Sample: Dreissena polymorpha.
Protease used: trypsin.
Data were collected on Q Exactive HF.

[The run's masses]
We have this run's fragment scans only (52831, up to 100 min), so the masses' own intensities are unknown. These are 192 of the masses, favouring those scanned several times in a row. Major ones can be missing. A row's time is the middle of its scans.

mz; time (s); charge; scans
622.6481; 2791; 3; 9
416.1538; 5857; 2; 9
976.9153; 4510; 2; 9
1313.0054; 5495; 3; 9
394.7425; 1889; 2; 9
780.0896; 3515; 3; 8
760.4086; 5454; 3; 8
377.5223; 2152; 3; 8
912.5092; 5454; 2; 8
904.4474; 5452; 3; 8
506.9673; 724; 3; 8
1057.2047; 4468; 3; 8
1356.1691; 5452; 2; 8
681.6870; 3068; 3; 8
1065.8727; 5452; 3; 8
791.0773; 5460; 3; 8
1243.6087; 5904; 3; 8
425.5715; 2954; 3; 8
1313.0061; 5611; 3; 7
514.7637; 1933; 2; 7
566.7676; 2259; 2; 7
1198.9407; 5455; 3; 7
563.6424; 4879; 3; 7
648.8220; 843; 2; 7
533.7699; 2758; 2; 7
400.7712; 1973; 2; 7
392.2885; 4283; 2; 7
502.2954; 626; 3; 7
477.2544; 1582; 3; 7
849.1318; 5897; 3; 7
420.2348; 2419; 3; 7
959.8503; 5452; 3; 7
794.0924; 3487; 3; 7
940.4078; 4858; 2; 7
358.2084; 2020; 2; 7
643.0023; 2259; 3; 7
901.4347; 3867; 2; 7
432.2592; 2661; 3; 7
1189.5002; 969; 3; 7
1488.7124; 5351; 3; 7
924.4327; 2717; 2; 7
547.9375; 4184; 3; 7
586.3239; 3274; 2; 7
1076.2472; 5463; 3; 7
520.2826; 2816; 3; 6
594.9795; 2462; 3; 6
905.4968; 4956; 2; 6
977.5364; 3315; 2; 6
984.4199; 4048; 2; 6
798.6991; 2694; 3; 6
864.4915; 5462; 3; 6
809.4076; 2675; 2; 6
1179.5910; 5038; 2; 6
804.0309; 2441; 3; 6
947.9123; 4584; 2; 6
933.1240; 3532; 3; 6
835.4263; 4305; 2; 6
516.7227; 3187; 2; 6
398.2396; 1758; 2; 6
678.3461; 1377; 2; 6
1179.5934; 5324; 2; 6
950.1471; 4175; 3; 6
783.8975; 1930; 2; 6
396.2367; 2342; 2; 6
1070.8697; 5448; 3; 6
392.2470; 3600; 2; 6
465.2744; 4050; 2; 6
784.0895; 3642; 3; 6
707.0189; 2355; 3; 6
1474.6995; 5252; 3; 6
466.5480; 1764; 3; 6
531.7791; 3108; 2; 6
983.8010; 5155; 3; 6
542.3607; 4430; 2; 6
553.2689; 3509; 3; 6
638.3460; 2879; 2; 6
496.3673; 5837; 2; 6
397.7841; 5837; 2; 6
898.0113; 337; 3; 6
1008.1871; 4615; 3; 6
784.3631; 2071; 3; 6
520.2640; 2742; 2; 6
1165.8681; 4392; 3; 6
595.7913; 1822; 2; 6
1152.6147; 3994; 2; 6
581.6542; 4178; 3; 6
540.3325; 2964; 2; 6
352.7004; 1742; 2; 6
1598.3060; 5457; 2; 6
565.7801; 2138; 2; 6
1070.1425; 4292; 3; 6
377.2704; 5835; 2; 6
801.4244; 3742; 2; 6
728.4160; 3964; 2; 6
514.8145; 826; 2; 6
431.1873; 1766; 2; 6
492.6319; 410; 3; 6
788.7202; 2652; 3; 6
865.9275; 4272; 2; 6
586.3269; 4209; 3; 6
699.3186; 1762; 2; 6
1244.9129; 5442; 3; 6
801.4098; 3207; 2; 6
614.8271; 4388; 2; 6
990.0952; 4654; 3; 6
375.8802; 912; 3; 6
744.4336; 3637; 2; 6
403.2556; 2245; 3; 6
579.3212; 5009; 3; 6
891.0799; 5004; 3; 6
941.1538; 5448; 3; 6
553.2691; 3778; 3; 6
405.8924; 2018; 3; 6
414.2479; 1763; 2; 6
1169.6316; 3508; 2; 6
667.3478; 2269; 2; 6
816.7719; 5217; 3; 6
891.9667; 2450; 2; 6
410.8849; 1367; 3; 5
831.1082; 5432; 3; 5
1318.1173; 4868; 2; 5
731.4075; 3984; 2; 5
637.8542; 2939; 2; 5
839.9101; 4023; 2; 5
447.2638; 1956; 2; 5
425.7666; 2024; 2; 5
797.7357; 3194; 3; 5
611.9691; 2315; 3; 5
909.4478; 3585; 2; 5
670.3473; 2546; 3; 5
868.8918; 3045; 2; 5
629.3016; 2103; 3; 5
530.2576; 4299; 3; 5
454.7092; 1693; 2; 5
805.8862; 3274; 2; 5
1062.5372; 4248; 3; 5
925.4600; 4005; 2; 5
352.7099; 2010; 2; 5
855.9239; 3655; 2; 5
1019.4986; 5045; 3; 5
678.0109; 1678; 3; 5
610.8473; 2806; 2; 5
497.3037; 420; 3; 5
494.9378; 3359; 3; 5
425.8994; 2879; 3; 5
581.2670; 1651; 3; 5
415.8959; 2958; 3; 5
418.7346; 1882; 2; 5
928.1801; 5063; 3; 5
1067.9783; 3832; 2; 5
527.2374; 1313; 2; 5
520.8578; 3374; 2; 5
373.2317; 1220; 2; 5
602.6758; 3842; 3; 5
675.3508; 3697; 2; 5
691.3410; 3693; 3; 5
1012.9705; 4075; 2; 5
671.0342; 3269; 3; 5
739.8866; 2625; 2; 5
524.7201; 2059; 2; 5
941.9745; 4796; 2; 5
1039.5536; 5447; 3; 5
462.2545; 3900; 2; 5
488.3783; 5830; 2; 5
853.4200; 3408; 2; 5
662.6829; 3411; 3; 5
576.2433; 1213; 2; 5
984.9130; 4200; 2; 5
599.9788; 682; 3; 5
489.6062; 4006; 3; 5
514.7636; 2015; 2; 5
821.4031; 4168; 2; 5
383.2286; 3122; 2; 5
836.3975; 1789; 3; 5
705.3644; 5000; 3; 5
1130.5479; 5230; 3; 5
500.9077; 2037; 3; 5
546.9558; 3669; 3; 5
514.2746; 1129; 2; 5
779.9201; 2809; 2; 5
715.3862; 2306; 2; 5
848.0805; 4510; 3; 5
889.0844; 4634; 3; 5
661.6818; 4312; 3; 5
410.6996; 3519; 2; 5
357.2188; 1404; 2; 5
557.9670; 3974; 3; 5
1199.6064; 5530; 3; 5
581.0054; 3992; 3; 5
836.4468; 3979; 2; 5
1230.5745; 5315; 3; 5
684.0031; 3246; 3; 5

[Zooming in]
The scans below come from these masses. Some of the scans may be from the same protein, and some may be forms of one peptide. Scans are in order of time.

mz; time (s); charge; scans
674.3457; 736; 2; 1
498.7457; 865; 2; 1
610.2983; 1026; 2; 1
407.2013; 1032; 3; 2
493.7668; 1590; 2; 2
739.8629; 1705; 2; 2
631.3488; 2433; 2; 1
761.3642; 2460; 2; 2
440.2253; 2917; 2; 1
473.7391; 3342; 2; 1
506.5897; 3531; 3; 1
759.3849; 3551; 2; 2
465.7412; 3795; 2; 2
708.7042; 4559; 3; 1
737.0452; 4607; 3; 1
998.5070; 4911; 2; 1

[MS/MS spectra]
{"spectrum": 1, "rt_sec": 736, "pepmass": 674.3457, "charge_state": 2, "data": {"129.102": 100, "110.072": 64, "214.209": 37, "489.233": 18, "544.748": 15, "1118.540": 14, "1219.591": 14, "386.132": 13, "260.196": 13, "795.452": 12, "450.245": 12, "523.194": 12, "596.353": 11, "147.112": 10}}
Ion assignments: 110.072 = imm. H | 129.102 = y1-H2O | 147.112 = y1 | 260.196 = y2 | 450.245 = int. HAQI | 523.194 = int. C(cam)YAQ | 544.748 = b9(2+) | 596.353 = y5 | 795.452 = y7 | 1118.540 = y9 | 1219.591 = y10
Interpretation: KTC(cam)YAQHAQIK 99%
Source protein: Small ribosomal subunit protein eS1 (DPMN_115966, A0A9D4KNV9)

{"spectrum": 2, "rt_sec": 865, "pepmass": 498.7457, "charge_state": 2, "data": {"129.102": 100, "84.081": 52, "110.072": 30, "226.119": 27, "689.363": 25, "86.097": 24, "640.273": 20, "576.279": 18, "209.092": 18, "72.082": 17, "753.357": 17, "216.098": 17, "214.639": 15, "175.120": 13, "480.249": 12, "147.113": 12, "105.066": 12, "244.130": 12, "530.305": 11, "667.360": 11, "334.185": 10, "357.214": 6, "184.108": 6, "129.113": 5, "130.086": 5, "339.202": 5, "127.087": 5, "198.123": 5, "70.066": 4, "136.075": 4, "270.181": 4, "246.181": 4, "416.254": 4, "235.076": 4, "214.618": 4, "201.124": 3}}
Ion assignments: 72.082 = imm. V | 84.081 = imm. K-NH3 | 86.097 = imm. L/I | 129.102 = y1-H2O | 130.086 = y1-NH3 | 147.113 = y1 | 226.119 = b2-H2O | 244.130 = b2 | 246.181 = y2 | 339.202 = b3-H2O | 357.214 = b3 | 480.249 = y4 | 576.279 = y5-CH4SO | 640.273 = y5 | 689.363 = y6-CH4SO | 753.357 = y6
Interpretation: DKLC(cam)SM(ox)VK 99%
Source protein: Small ribosomal subunit protein eS1 (DPMN_115966, A0A9D4KNV9)

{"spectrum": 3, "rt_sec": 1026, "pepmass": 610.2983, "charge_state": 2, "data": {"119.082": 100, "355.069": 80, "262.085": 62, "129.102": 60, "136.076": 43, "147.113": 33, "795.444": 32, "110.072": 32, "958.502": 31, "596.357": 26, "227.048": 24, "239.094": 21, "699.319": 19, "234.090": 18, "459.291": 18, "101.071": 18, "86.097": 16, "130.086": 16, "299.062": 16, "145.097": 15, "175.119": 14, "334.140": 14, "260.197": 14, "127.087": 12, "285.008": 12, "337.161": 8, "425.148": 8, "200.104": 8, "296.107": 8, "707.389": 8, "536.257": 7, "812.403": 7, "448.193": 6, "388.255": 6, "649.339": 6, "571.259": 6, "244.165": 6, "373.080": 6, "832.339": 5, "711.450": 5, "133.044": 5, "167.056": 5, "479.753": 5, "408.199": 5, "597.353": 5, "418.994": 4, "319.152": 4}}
Compared with scan 1, the neutral mass is about 128.09 Da lighter. Recurring here: that scan's y1, y2, y5 and y7.
Ion assignments: 86.097 = imm. L/I | 101.071 = imm. Q | 110.072 = imm. H | 129.102 = y1-H2O | 130.086 = y1-NH3 | 133.044 = imm. C(cam) | 136.076 = imm. Y | 147.113 = y1 | 200.104 = int. AQ | 234.090 = a2 | 260.197 = y2 | 262.085 = b2 | 337.161 = int. AQH | 388.255 = y3 | 408.199 = int. AQHA | 425.148 = b3 | 459.291 = y4 | 596.357 = y5 | 707.389 = y6-NH3 | 795.444 = y7 | 832.339 = b7 | 958.502 = y8
Interpretation: TC(cam)YAQHAQIK 99%
Source protein: Small ribosomal subunit protein eS1 (DPMN_115966, A0A9D4KNV9)

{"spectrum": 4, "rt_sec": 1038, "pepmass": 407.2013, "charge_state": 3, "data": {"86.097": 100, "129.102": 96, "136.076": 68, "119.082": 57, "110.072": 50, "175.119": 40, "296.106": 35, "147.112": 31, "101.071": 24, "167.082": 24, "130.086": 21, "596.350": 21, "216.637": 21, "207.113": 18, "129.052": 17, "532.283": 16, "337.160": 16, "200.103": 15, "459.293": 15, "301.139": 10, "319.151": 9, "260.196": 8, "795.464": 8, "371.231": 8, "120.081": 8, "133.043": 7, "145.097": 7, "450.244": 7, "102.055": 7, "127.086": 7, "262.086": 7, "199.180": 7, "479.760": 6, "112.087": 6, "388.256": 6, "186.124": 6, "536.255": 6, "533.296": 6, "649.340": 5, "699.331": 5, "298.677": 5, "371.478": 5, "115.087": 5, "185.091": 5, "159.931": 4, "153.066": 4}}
The same neutral mass as scan 3, at another charge and at about the same time. Recurring here: that scan's b2, y1, y2, y3, y4 and y5.
Ion assignments: 86.097 = imm. L/I | 101.071 = imm. Q | 110.072 = imm. H | 129.102 = y1-H2O | 130.086 = y1-NH3 | 133.043 = imm. C(cam) | 136.076 = imm. Y | 147.112 = y1 | 200.103 = int. AQ | 260.196 = y2 | 262.086 = b2 | 298.677 = y5(2+) | 337.160 = int. AQH | 371.231 = y3-NH3 | 388.256 = y3 | 450.244 = int. HAQI | 459.293 = y4 | 479.760 = y8(2+) | 596.350 = y5
Interpretation: TC(cam)YAQHAQIK 99%
Source protein: Small ribosomal subunit protein eS1 (DPMN_115966, A0A9D4KNV9)

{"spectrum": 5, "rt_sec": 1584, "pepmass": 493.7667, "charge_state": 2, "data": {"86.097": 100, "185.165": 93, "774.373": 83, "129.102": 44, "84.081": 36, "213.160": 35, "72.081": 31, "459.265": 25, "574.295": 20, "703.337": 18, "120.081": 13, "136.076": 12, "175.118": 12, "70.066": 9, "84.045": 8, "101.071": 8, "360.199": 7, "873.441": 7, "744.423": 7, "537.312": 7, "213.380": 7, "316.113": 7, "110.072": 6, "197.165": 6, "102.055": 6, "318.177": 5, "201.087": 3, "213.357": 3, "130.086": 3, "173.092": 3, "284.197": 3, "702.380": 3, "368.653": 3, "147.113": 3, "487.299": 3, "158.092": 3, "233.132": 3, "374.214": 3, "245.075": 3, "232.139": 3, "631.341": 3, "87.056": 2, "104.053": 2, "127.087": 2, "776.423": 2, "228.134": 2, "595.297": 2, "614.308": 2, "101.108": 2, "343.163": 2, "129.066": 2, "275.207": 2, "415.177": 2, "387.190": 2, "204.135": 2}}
Ion assignments: 72.081 = imm. V | 84.045 = imm. E-H2O | 86.097 = imm. L/I | 101.071 = imm. Q | 102.055 = imm. E | 158.092 = y1-NH3 | 173.092 = int. AE-CO | 175.118 = y1 | 185.165 = a2 | 201.087 = int. AE | 213.160 = b2 | 228.134 = int. VQ | 232.139 = y2 | 245.075 = int. ED | 284.197 = b3 | 316.113 = int. AED | 343.163 = y6-H2O(2+) | 360.199 = y3 | 459.265 = y4 | 574.295 = y5 | 703.337 = y6 | 774.373 = y7 | 873.441 = y8
Interpretation: LVAEDVQGR 99%
Source protein: Small ribosomal subunit protein eS1 (DPMN_115966, A0A9D4KNV9)

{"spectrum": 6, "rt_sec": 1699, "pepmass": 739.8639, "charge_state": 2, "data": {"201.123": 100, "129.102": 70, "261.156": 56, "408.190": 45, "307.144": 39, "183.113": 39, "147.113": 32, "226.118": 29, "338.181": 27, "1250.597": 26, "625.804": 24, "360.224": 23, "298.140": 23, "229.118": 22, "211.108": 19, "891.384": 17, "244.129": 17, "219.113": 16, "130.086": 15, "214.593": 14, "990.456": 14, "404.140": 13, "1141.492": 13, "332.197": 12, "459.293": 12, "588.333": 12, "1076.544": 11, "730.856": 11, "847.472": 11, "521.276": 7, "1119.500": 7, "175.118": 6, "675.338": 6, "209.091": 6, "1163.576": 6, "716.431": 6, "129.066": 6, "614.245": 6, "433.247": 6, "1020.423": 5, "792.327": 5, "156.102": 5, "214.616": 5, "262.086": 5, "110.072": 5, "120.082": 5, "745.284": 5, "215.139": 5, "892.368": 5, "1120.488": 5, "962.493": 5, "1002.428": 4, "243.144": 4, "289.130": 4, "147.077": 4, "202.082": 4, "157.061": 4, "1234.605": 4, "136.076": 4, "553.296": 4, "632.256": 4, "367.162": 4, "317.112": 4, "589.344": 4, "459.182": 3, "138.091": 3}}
Ion assignments: 129.102 = y1-H2O | 130.086 = y1-NH3 | 147.113 = y1 | 201.123 = a2 | 202.082 = int. SN | 211.108 = b2-H2O | 229.118 = b2 | 243.144 = y2-H2O | 244.129 = y2-NH3 | 261.156 = y2 | 298.140 = b3-H2O | 360.224 = y3 | 404.140 = int. SSND | 459.293 = y4 | 588.333 = y5 | 614.245 = b6-H2O | 625.804 = y11(2+) | 632.256 = b6 | 675.338 = y12(2+) | 716.431 = y6 | 730.856 = precursor-H2O(2+) | 745.284 = b7-H2O | 847.472 = y7 | 891.384 = b8 | 962.493 = y8 | 1002.428 = b9-H2O | 1020.423 = b9 | 1076.544 = y9 | 1119.500 = b10 | 1163.576 = y10 | 1250.597 = y11
Interpretation: EVSSNDMKEVVNK 99%
Source protein: Small ribosomal subunit protein eS1 (DPMN_115966, A0A9D4KNV9)

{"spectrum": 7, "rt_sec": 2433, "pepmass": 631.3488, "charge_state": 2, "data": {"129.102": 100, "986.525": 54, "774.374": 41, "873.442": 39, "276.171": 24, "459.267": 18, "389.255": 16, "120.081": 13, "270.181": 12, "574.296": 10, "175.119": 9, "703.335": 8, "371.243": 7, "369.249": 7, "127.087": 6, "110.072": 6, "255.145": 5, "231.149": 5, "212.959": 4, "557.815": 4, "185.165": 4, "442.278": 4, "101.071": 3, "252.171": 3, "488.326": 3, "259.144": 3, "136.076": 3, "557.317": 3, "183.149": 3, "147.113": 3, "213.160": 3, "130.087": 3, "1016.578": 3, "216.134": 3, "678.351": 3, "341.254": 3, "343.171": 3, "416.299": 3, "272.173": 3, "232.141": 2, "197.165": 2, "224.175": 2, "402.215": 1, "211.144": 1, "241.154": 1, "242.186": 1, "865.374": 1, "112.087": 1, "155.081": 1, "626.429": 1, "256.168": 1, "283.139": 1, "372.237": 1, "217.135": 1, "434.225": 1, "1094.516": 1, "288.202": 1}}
Compared with scan 5, the neutral mass is about 275.16 Da heavier. Recurring here: that scan's y1, y2, y4, y5, y6, y7 and y8. Shifted by that mass: scan 5's b2 to 488.326 (b4 here).
Ion assignments: 101.071 = imm. Q | 112.087 = imm. R-NH3 | 120.081 = imm. F | 175.119 = y1 | 185.165 = int. LV-CO | 213.160 = int. LV | 232.141 = y2 | 242.186 = int. KL | 259.144 = b2-NH3 | 276.171 = b2 | 341.254 = int. KLV | 343.171 = y3-NH3 | 371.243 = b3-H2O | 389.255 = b3 | 402.215 = b7(2+) | 459.267 = y4 | 488.326 = b4 | 557.815 = y10(2+) | 574.296 = y5 | 703.335 = y6 | 774.374 = y7 | 873.442 = y8 | 986.525 = y9
Interpretation: FKLVAEDVQGR 99%
Source protein: Small ribosomal subunit protein eS1 (DPMN_115966, A0A9D4KNV9)

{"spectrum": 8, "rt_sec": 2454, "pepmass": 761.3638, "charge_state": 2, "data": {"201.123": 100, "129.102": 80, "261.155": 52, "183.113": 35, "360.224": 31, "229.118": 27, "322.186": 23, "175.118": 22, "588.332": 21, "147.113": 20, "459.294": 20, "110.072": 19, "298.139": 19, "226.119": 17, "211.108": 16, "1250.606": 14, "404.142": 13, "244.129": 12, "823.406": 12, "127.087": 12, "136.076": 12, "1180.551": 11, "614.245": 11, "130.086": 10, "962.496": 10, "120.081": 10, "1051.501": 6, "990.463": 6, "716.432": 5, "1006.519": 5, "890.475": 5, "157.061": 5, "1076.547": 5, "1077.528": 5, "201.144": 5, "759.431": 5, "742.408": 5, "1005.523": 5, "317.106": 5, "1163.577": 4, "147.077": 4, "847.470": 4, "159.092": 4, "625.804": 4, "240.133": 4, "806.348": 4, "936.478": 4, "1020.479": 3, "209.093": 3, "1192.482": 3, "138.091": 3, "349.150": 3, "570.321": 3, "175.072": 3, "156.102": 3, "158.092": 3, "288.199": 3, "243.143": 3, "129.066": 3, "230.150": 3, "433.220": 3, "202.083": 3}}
Ion assignments: no ion series assigned
Interpretation: unknown

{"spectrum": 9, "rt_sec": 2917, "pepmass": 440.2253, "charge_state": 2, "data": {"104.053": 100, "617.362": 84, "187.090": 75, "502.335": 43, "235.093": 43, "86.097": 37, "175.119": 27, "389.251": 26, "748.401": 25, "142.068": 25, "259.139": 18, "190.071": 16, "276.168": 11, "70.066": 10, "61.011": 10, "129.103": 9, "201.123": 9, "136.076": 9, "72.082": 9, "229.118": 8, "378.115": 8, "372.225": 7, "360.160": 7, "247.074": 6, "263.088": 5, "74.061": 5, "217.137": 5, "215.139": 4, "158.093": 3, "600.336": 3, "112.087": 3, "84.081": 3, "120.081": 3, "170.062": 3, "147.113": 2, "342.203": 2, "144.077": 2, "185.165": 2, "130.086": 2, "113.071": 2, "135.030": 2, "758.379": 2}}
Ion assignments: 74.061 = imm. T | 86.097 = imm. L/I | 104.053 = imm. M | 112.087 = imm. R-NH3 | 158.093 = y1-NH3 | 175.119 = y1 | 201.123 = int. DI-CO | 215.139 = int. IT | 229.118 = int. DI | 235.093 = a2 | 247.074 = int. MD | 259.139 = y2-NH3 | 263.088 = b2 | 276.168 = y2 | 342.203 = int. DII | 360.160 = int. MDI | 372.225 = y3-NH3 | 378.115 = b3 | 389.251 = y3 | 502.335 = y4 | 600.336 = y5-NH3 | 617.362 = y5 | 748.401 = y6
Interpretation: MMDIITR 99%
Source protein: Small ribosomal subunit protein eS1 (DPMN_115966, A0A9D4KNV9)

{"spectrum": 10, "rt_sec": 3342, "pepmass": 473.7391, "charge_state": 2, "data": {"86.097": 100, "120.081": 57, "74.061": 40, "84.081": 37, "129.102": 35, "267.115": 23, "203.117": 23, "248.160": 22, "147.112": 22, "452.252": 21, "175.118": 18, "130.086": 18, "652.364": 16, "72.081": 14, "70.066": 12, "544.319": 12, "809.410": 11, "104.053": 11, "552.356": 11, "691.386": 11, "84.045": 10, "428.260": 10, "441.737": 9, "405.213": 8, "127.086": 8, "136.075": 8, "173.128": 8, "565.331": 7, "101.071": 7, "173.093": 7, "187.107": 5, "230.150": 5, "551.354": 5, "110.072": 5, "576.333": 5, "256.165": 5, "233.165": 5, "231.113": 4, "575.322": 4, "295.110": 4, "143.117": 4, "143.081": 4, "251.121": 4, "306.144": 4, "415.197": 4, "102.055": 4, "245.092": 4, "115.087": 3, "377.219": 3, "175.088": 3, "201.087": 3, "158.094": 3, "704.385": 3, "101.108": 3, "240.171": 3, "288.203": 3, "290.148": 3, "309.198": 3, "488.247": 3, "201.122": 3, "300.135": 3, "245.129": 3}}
Ion assignments: 74.061 = imm. T | 84.081 = imm. K-NH3 | 86.097 = imm. L/I | 101.108 = imm. K | 104.053 = imm. M | 120.081 = imm. F | 129.102 = y1-H2O | 130.086 = y1-NH3 | 147.112 = y1 | 173.128 = int. SI-CO | 201.122 = int. SI | 230.150 = y2-H2O | 231.113 = b2-CH4SO | 248.160 = y2 | 267.115 = a2 | 295.110 = b2 | 306.144 = int. GFT | 377.219 = y3-H2O | 405.213 = int. FSIG | 441.737 = precursor-CH4SO(2+) | 452.252 = y4 | 488.247 = b5-CH4SO | 565.331 = y5 | 652.364 = y6
Interpretation: M(ox)FSIGFTK 99%
Source protein: Small ribosomal subunit protein eS1 (DPMN_115966, A0A9D4KNV9)

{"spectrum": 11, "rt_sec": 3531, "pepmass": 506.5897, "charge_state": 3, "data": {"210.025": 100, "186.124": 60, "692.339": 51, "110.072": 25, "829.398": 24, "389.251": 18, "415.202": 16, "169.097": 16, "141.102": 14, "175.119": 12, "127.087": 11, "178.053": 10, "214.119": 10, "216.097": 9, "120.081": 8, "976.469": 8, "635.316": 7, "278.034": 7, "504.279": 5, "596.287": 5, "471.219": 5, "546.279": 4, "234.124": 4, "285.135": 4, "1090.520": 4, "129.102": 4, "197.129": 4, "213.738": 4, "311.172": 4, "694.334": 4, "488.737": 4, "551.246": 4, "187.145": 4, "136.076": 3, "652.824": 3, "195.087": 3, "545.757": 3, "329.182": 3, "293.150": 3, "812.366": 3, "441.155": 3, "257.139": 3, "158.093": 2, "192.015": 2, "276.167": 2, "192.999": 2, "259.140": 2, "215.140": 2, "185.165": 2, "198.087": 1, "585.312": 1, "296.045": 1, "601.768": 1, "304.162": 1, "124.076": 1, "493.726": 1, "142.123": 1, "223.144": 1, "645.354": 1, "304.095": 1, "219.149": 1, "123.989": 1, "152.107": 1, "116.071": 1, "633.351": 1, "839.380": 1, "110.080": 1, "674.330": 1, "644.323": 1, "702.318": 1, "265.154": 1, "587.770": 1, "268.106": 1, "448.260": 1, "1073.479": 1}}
Ion assignments: 110.072 = imm. H | 120.081 = imm. F | 158.093 = y1-NH3 | 175.119 = y1 | 186.124 = a2 | 187.145 = int. LT-CO | 195.087 = int. HG | 197.129 = int. LT-H2O | 198.087 = int. TN-H2O | 214.119 = b2 | 215.140 = int. LT | 216.097 = int. TN | 257.139 = int. FH-CO | 259.140 = y2-NH3 | 276.167 = y2 | 285.135 = int. FH | 304.095 = int. GMD | 311.172 = int. LTN-H2O | 329.182 = int. LTN | 389.251 = y3 | 415.202 = y7(2+) | 441.155 = int. HGMD | 488.737 = y8(2+) | 504.279 = y4 | 545.757 = y9(2+) | 587.770 = y10-NH3(2+) | 596.287 = y10(2+) | 635.316 = y5 | 652.824 = y11(2+) | 674.330 = y6-H2O | 692.339 = y6 | 812.366 = y7-NH3 | 829.398 = y7 | 976.469 = y8 | 1073.479 = y9-NH3 | 1090.520 = y9
Interpretation: NVLTNFHGMDLTR 99%
Source protein: Small ribosomal subunit protein eS1 (DPMN_115966, A0A9D4KNV9)

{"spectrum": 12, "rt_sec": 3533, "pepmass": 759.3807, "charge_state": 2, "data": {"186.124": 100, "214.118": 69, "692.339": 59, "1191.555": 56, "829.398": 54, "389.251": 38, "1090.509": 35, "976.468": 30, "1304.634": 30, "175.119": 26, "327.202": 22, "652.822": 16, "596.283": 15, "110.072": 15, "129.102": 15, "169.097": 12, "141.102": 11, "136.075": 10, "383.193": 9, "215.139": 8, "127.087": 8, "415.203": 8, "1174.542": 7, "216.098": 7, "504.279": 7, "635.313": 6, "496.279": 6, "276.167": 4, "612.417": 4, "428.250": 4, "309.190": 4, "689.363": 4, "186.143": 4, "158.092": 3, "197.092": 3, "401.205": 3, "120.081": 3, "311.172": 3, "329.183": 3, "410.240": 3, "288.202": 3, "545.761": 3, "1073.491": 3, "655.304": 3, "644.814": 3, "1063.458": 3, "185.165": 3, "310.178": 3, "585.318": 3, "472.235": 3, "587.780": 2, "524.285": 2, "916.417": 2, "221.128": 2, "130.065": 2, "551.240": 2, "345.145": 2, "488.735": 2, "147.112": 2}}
Same neutral mass as scan 11, in a different charge state and at about the same time. Recurring here: scan 11's y7, y7(2+), y8, y8(2+), y9, y9(2+), y10(2+) and y11(2+).
Ion assignments: 110.072 = imm. H | 120.081 = imm. F | 158.092 = y1-NH3 | 175.119 = y1 | 186.124 = a2 | 197.092 = b2-NH3 | 214.118 = b2 | 215.139 = int. LT | 216.098 = int. TN | 276.167 = y2 | 309.190 = b3-H2O | 310.178 = b3-NH3 | 311.172 = int. LTN-H2O | 327.202 = b3 | 329.183 = int. LTN | 389.251 = y3 | 410.240 = b4-H2O | 415.203 = y7(2+) | 428.250 = b4 | 488.735 = y8(2+) | 504.279 = y4 | 524.285 = b5-H2O | 545.761 = y9(2+) | 596.283 = y10(2+) | 635.313 = y5 | 652.822 = y11(2+) | 689.363 = b6 | 692.339 = y6 | 829.398 = y7 | 976.468 = y8 | 1073.491 = y9-NH3 | 1090.509 = y9 | 1174.542 = y10-NH3 | 1191.555 = y10 | 1304.634 = y11
Interpretation: NVLTNFHGMDLTR 99%
Source protein: Small ribosomal subunit protein eS1 (DPMN_115966, A0A9D4KNV9)

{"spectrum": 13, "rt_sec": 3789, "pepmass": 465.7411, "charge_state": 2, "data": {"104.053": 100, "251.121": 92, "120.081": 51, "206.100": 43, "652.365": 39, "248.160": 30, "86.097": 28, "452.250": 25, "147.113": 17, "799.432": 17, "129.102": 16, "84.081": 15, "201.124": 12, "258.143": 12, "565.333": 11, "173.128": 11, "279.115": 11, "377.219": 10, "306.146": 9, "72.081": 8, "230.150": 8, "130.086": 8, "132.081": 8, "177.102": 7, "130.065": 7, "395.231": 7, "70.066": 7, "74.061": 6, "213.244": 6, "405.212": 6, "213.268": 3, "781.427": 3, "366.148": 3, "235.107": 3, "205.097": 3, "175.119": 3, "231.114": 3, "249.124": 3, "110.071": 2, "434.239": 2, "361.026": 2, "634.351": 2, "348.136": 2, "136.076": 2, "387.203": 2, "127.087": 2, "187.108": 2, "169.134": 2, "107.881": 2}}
Compared with scan 10, this peptide measures about 16.00 Da lighter. Recurring here: scan 10's y1, y2, y4, y5 and y6. Shifted by that mass: scan 10's b2 to 279.115.
Ion assignments: 74.061 = imm. T | 84.081 = imm. K-NH3 | 86.097 = imm. L/I | 104.053 = imm. M | 120.081 = imm. F | 129.102 = y1-H2O | 130.086 = y1-NH3 | 147.113 = y1 | 173.128 = int. SI-CO | 177.102 = int. GF-CO | 201.124 = int. SI | 205.097 = int. GF | 230.150 = y2-H2O | 231.114 = int. FT-H2O | 235.107 = int. FS | 248.160 = y2 | 249.124 = int. FT | 251.121 = a2 | 258.143 = int. SIG | 279.115 = b2 | 306.146 = int. GFT | 348.136 = b3-H2O | 366.148 = b3 | 377.219 = y3-H2O | 395.231 = y3 | 405.212 = int. FSIG | 434.239 = y4-H2O | 452.250 = y4 | 565.333 = y5 | 634.351 = y6-H2O | 652.365 = y6 | 781.427 = y7-H2O | 799.432 = y7
Interpretation: MFSIGFTK 99%
Source protein: Small ribosomal subunit protein eS1 (DPMN_115966, A0A9D4KNV9)

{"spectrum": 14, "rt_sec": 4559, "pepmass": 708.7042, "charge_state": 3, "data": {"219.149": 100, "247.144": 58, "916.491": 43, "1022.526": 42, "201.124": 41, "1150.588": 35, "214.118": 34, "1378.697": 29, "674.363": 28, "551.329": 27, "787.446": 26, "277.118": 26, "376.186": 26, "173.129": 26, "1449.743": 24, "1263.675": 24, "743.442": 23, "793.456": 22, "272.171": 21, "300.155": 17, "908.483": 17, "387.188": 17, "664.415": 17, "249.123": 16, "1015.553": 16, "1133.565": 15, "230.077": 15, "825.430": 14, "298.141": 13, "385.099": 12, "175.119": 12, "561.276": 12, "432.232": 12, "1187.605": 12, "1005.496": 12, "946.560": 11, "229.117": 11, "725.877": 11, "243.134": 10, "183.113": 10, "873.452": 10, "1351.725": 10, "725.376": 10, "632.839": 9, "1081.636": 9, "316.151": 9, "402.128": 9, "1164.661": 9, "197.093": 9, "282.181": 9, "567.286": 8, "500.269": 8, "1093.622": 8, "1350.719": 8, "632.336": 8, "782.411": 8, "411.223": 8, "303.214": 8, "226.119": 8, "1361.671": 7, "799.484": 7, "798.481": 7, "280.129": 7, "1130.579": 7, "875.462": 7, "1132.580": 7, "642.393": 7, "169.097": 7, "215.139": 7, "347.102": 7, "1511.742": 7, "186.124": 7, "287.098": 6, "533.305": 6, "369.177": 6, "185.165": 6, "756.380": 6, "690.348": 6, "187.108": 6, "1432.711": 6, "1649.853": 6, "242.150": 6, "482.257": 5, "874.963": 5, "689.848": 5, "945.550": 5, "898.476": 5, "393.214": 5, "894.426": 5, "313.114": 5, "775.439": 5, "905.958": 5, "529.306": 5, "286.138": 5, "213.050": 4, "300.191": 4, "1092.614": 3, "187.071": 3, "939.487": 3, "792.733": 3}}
Ion assignments: 169.097 = int. VS-H2O | 173.129 = int. SL-CO | 183.113 = int. SL-H2O | 187.071 = int. AD | 187.108 = int. VS | 201.124 = int. SL | 215.139 = int. IT | 219.149 = a2 | 229.117 = int. EV | 242.150 = int. LQ | 243.134 = int. EI | 247.144 = b2 | 249.123 = int. TF | 277.118 = int. FE | 282.181 = int. VSL-H2O | 298.141 = int. EVS-H2O | 300.155 = int. LAD | 300.191 = int. VSL | 303.214 = y2 | 316.151 = int. EVS | 376.186 = b3 | 387.188 = int. SLAD | 551.329 = y4 | 567.286 = y9-NH3(2+) | 632.336 = y10(2+) | 632.839 = y10(2+)+i | 664.415 = y5 | 689.848 = y11(2+) | 690.348 = y11(2+)+i | 725.376 = y12(2+) | 725.877 = y12(2+)+i | 775.439 = y6-H2O | 793.456 = y6 | 825.430 = y14(2+) | 874.963 = y15(2+) | 875.462 = y15(2+)+i | 908.483 = y7 | 939.487 = y16(2+) | 1005.496 = y8-NH3 | 1022.526 = y8 | 1132.580 = y9-H2O | 1133.565 = y9-NH3 | 1150.588 = y9 | 1263.675 = y10 | 1361.671 = y11-NH3 | 1378.697 = y11 | 1432.711 = y12-NH3 | 1449.743 = y12 | 1649.853 = y14
Interpretation: VFEVSLADLQNDEITFRK 99%
Source protein: Small ribosomal subunit protein eS1 (DPMN_115966, A0A9D4KNV9)
Probable co-eluting peptide: DNGDVEIIEAWR (2+, m/z 708.84): 175.119 = y1 | 230.077 = b2 | 287.098 = b3 | 402.128 = b4 | 561.276 = y4 | 674.363 = y5 | 787.446 = y6 | 916.491 = y7 | 1015.553 = y8 | 1130.579 = y9 | 1187.605 = y10

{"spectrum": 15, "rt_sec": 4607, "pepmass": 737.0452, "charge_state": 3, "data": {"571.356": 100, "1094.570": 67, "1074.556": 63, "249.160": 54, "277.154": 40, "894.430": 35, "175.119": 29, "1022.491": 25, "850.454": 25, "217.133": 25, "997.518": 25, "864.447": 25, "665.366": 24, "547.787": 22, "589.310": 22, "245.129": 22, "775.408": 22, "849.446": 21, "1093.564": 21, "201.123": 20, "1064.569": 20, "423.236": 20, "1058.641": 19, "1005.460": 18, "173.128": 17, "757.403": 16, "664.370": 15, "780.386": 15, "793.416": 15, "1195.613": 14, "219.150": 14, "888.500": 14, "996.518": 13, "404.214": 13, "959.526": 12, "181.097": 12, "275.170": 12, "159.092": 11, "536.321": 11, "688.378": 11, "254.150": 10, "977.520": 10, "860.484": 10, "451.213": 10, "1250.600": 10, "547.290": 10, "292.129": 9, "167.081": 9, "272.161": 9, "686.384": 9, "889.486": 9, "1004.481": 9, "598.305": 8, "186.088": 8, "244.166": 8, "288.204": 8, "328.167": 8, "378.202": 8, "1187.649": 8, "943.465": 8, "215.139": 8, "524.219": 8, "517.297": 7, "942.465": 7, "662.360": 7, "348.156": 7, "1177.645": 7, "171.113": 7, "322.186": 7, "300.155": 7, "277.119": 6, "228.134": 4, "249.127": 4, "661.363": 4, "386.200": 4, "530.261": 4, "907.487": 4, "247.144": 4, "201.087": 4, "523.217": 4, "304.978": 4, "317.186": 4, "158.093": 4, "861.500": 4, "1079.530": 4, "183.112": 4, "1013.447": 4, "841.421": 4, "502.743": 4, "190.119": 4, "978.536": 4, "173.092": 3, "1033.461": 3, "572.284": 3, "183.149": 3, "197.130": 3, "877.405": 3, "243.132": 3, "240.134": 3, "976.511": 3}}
Ion assignments: 158.093 = y1-NH3 | 175.119 = y1 | 254.150 = int. SLA-H2O | 272.161 = int. SLA | 300.155 = int. LAD | 322.186 = y2 | 423.236 = y3 | 502.743 = y8-H2O(2+) | 536.321 = y4 | 572.284 = b5-NH3 | 589.310 = b5 | 665.366 = y5 | 688.378 = b6 | 757.403 = b7-H2O | 775.408 = b7 | 780.386 = y6 | 877.405 = y7-NH3 | 888.500 = b8 | 894.430 = y7 | 959.526 = b9 | 1004.481 = y8-H2O | 1005.460 = y8-NH3 | 1022.491 = y8 | 1074.556 = b10 | 1187.649 = b11 | 1250.600 = y10
Interpretation: GRVFEVSLADLQNDEITFR 99%
Source protein: Small ribosomal subunit protein eS1 (DPMN_115966, A0A9D4KNV9)

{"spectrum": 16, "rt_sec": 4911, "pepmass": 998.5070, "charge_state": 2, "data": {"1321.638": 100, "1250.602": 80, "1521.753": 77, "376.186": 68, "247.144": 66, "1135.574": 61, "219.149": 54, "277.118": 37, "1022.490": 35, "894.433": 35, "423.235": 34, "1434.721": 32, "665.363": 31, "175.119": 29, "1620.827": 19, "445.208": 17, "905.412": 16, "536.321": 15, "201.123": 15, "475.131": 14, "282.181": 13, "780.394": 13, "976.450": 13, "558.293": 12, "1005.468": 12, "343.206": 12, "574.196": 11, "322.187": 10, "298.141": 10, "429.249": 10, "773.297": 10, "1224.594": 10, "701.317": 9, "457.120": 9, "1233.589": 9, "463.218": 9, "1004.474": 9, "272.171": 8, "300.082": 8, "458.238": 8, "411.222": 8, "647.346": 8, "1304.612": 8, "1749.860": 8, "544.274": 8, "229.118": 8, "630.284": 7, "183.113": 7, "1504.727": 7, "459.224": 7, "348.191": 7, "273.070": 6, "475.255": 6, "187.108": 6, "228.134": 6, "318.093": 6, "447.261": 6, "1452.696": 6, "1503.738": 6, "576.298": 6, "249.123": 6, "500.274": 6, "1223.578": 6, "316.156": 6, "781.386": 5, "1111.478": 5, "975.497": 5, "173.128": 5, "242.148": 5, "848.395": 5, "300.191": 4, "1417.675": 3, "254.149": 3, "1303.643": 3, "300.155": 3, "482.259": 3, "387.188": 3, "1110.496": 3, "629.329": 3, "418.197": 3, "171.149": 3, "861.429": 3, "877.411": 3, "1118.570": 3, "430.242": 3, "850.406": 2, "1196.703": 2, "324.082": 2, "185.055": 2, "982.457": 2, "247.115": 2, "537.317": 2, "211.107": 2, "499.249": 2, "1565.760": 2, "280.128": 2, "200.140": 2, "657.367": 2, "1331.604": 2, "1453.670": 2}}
Against scan 14, the neutral mass is about 128.09 Da lighter. Shared peaks include that scan's b2 and b3. Moved by the same mass: that scan's y2 to 175.119 (y1 here), y4 to 423.235 (y3 here), y5 to 536.321 (y4 here), y6 to 665.363 (y5 here), y7 to 780.394 (y6 here).
Ion assignments: 173.128 = int. SL-CO | 175.119 = y1 | 183.113 = int. SL-H2O | 187.108 = int. VS | 201.123 = int. SL | 211.107 = int. EV-H2O | 219.149 = a2 | 229.118 = int. EV | 242.148 = int. LQ | 247.144 = b2 | 249.123 = int. TF | 277.118 = int. FE | 282.181 = int. VSL-H2O | 300.155 = int. LAD | 300.191 = int. VSL | 322.187 = y2 | 348.191 = a3 | 376.186 = b3 | 387.188 = int. SLAD | 423.235 = y3 | 447.261 = a4 | 463.218 = int. FEVS | 475.255 = b4 | 536.321 = y4 | 544.274 = b5-H2O | 647.346 = y5-H2O | 657.367 = b6-H2O | 665.363 = y5 | 780.394 = y6 | 861.429 = b8 | 877.411 = y7-NH3 | 894.433 = y7 | 1004.474 = y8-H2O | 1005.468 = y8-NH3 | 1022.490 = y8 | 1135.574 = y9 | 1250.602 = y10 | 1304.612 = y11-NH3 | 1321.638 = y11 | 1434.721 = y12 | 1503.738 = y13-H2O | 1504.727 = y13-NH3 | 1521.753 = y13 | 1620.827 = y14 | 1749.860 = y15
Interpretation: VFEVSLADLQNDEITFR 99%
Source protein: Small ribosomal subunit protein eS1 (DPMN_115966, A0A9D4KNV9)

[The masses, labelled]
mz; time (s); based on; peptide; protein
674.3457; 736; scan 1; KTC(cam)YAQHAQIK; Small ribosomal subunit protein eS1 (A0A9D4KNV9)
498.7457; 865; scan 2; DKLC(cam)SM(ox)VK; Small ribosomal subunit protein eS1 (A0A9D4KNV9)
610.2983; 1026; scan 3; TC(cam)YAQHAQIK; Small ribosomal subunit protein eS1 (A0A9D4KNV9)
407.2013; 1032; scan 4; TC(cam)YAQHAQIK; Small ribosomal subunit protein eS1 (A0A9D4KNV9)
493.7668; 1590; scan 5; LVAEDVQGR; Small ribosomal subunit protein eS1 (A0A9D4KNV9)
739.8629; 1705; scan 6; EVSSNDMKEVVNK; Small ribosomal subunit protein eS1 (A0A9D4KNV9)
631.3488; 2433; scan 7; FKLVAEDVQGR; Small ribosomal subunit protein eS1 (A0A9D4KNV9)
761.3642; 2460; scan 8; unassigned; -
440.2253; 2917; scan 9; MMDIITR; Small ribosomal subunit protein eS1 (A0A9D4KNV9)
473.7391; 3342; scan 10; M(ox)FSIGFTK; Small ribosomal subunit protein eS1 (A0A9D4KNV9)
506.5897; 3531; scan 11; NVLTNFHGMDLTR; Small ribosomal subunit protein eS1 (A0A9D4KNV9)
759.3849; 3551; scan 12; NVLTNFHGMDLTR; Small ribosomal subunit protein eS1 (A0A9D4KNV9)
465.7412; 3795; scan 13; MFSIGFTK; Small ribosomal subunit protein eS1 (A0A9D4KNV9)
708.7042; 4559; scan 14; VFEVSLADLQNDEITFRK; Small ribosomal subunit protein eS1 (A0A9D4KNV9)
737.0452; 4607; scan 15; GRVFEVSLADLQNDEITFR; Small ribosomal subunit protein eS1 (A0A9D4KNV9)
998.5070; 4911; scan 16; VFEVSLADLQNDEITFR; Small ribosomal subunit protein eS1 (A0A9D4KNV9)

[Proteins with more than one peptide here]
- Scans 1, 2, 3, 4, 5, 6, 7, 9, 10, 11, 12, 13, 14, 15 and 16: 12 peptides of Small ribosomal subunit protein eS1 (DPMN_115966, A0A9D4KNV9). These scans cover residues 64-115, 137-144, 152-162 and 168-187 of its 262 residues.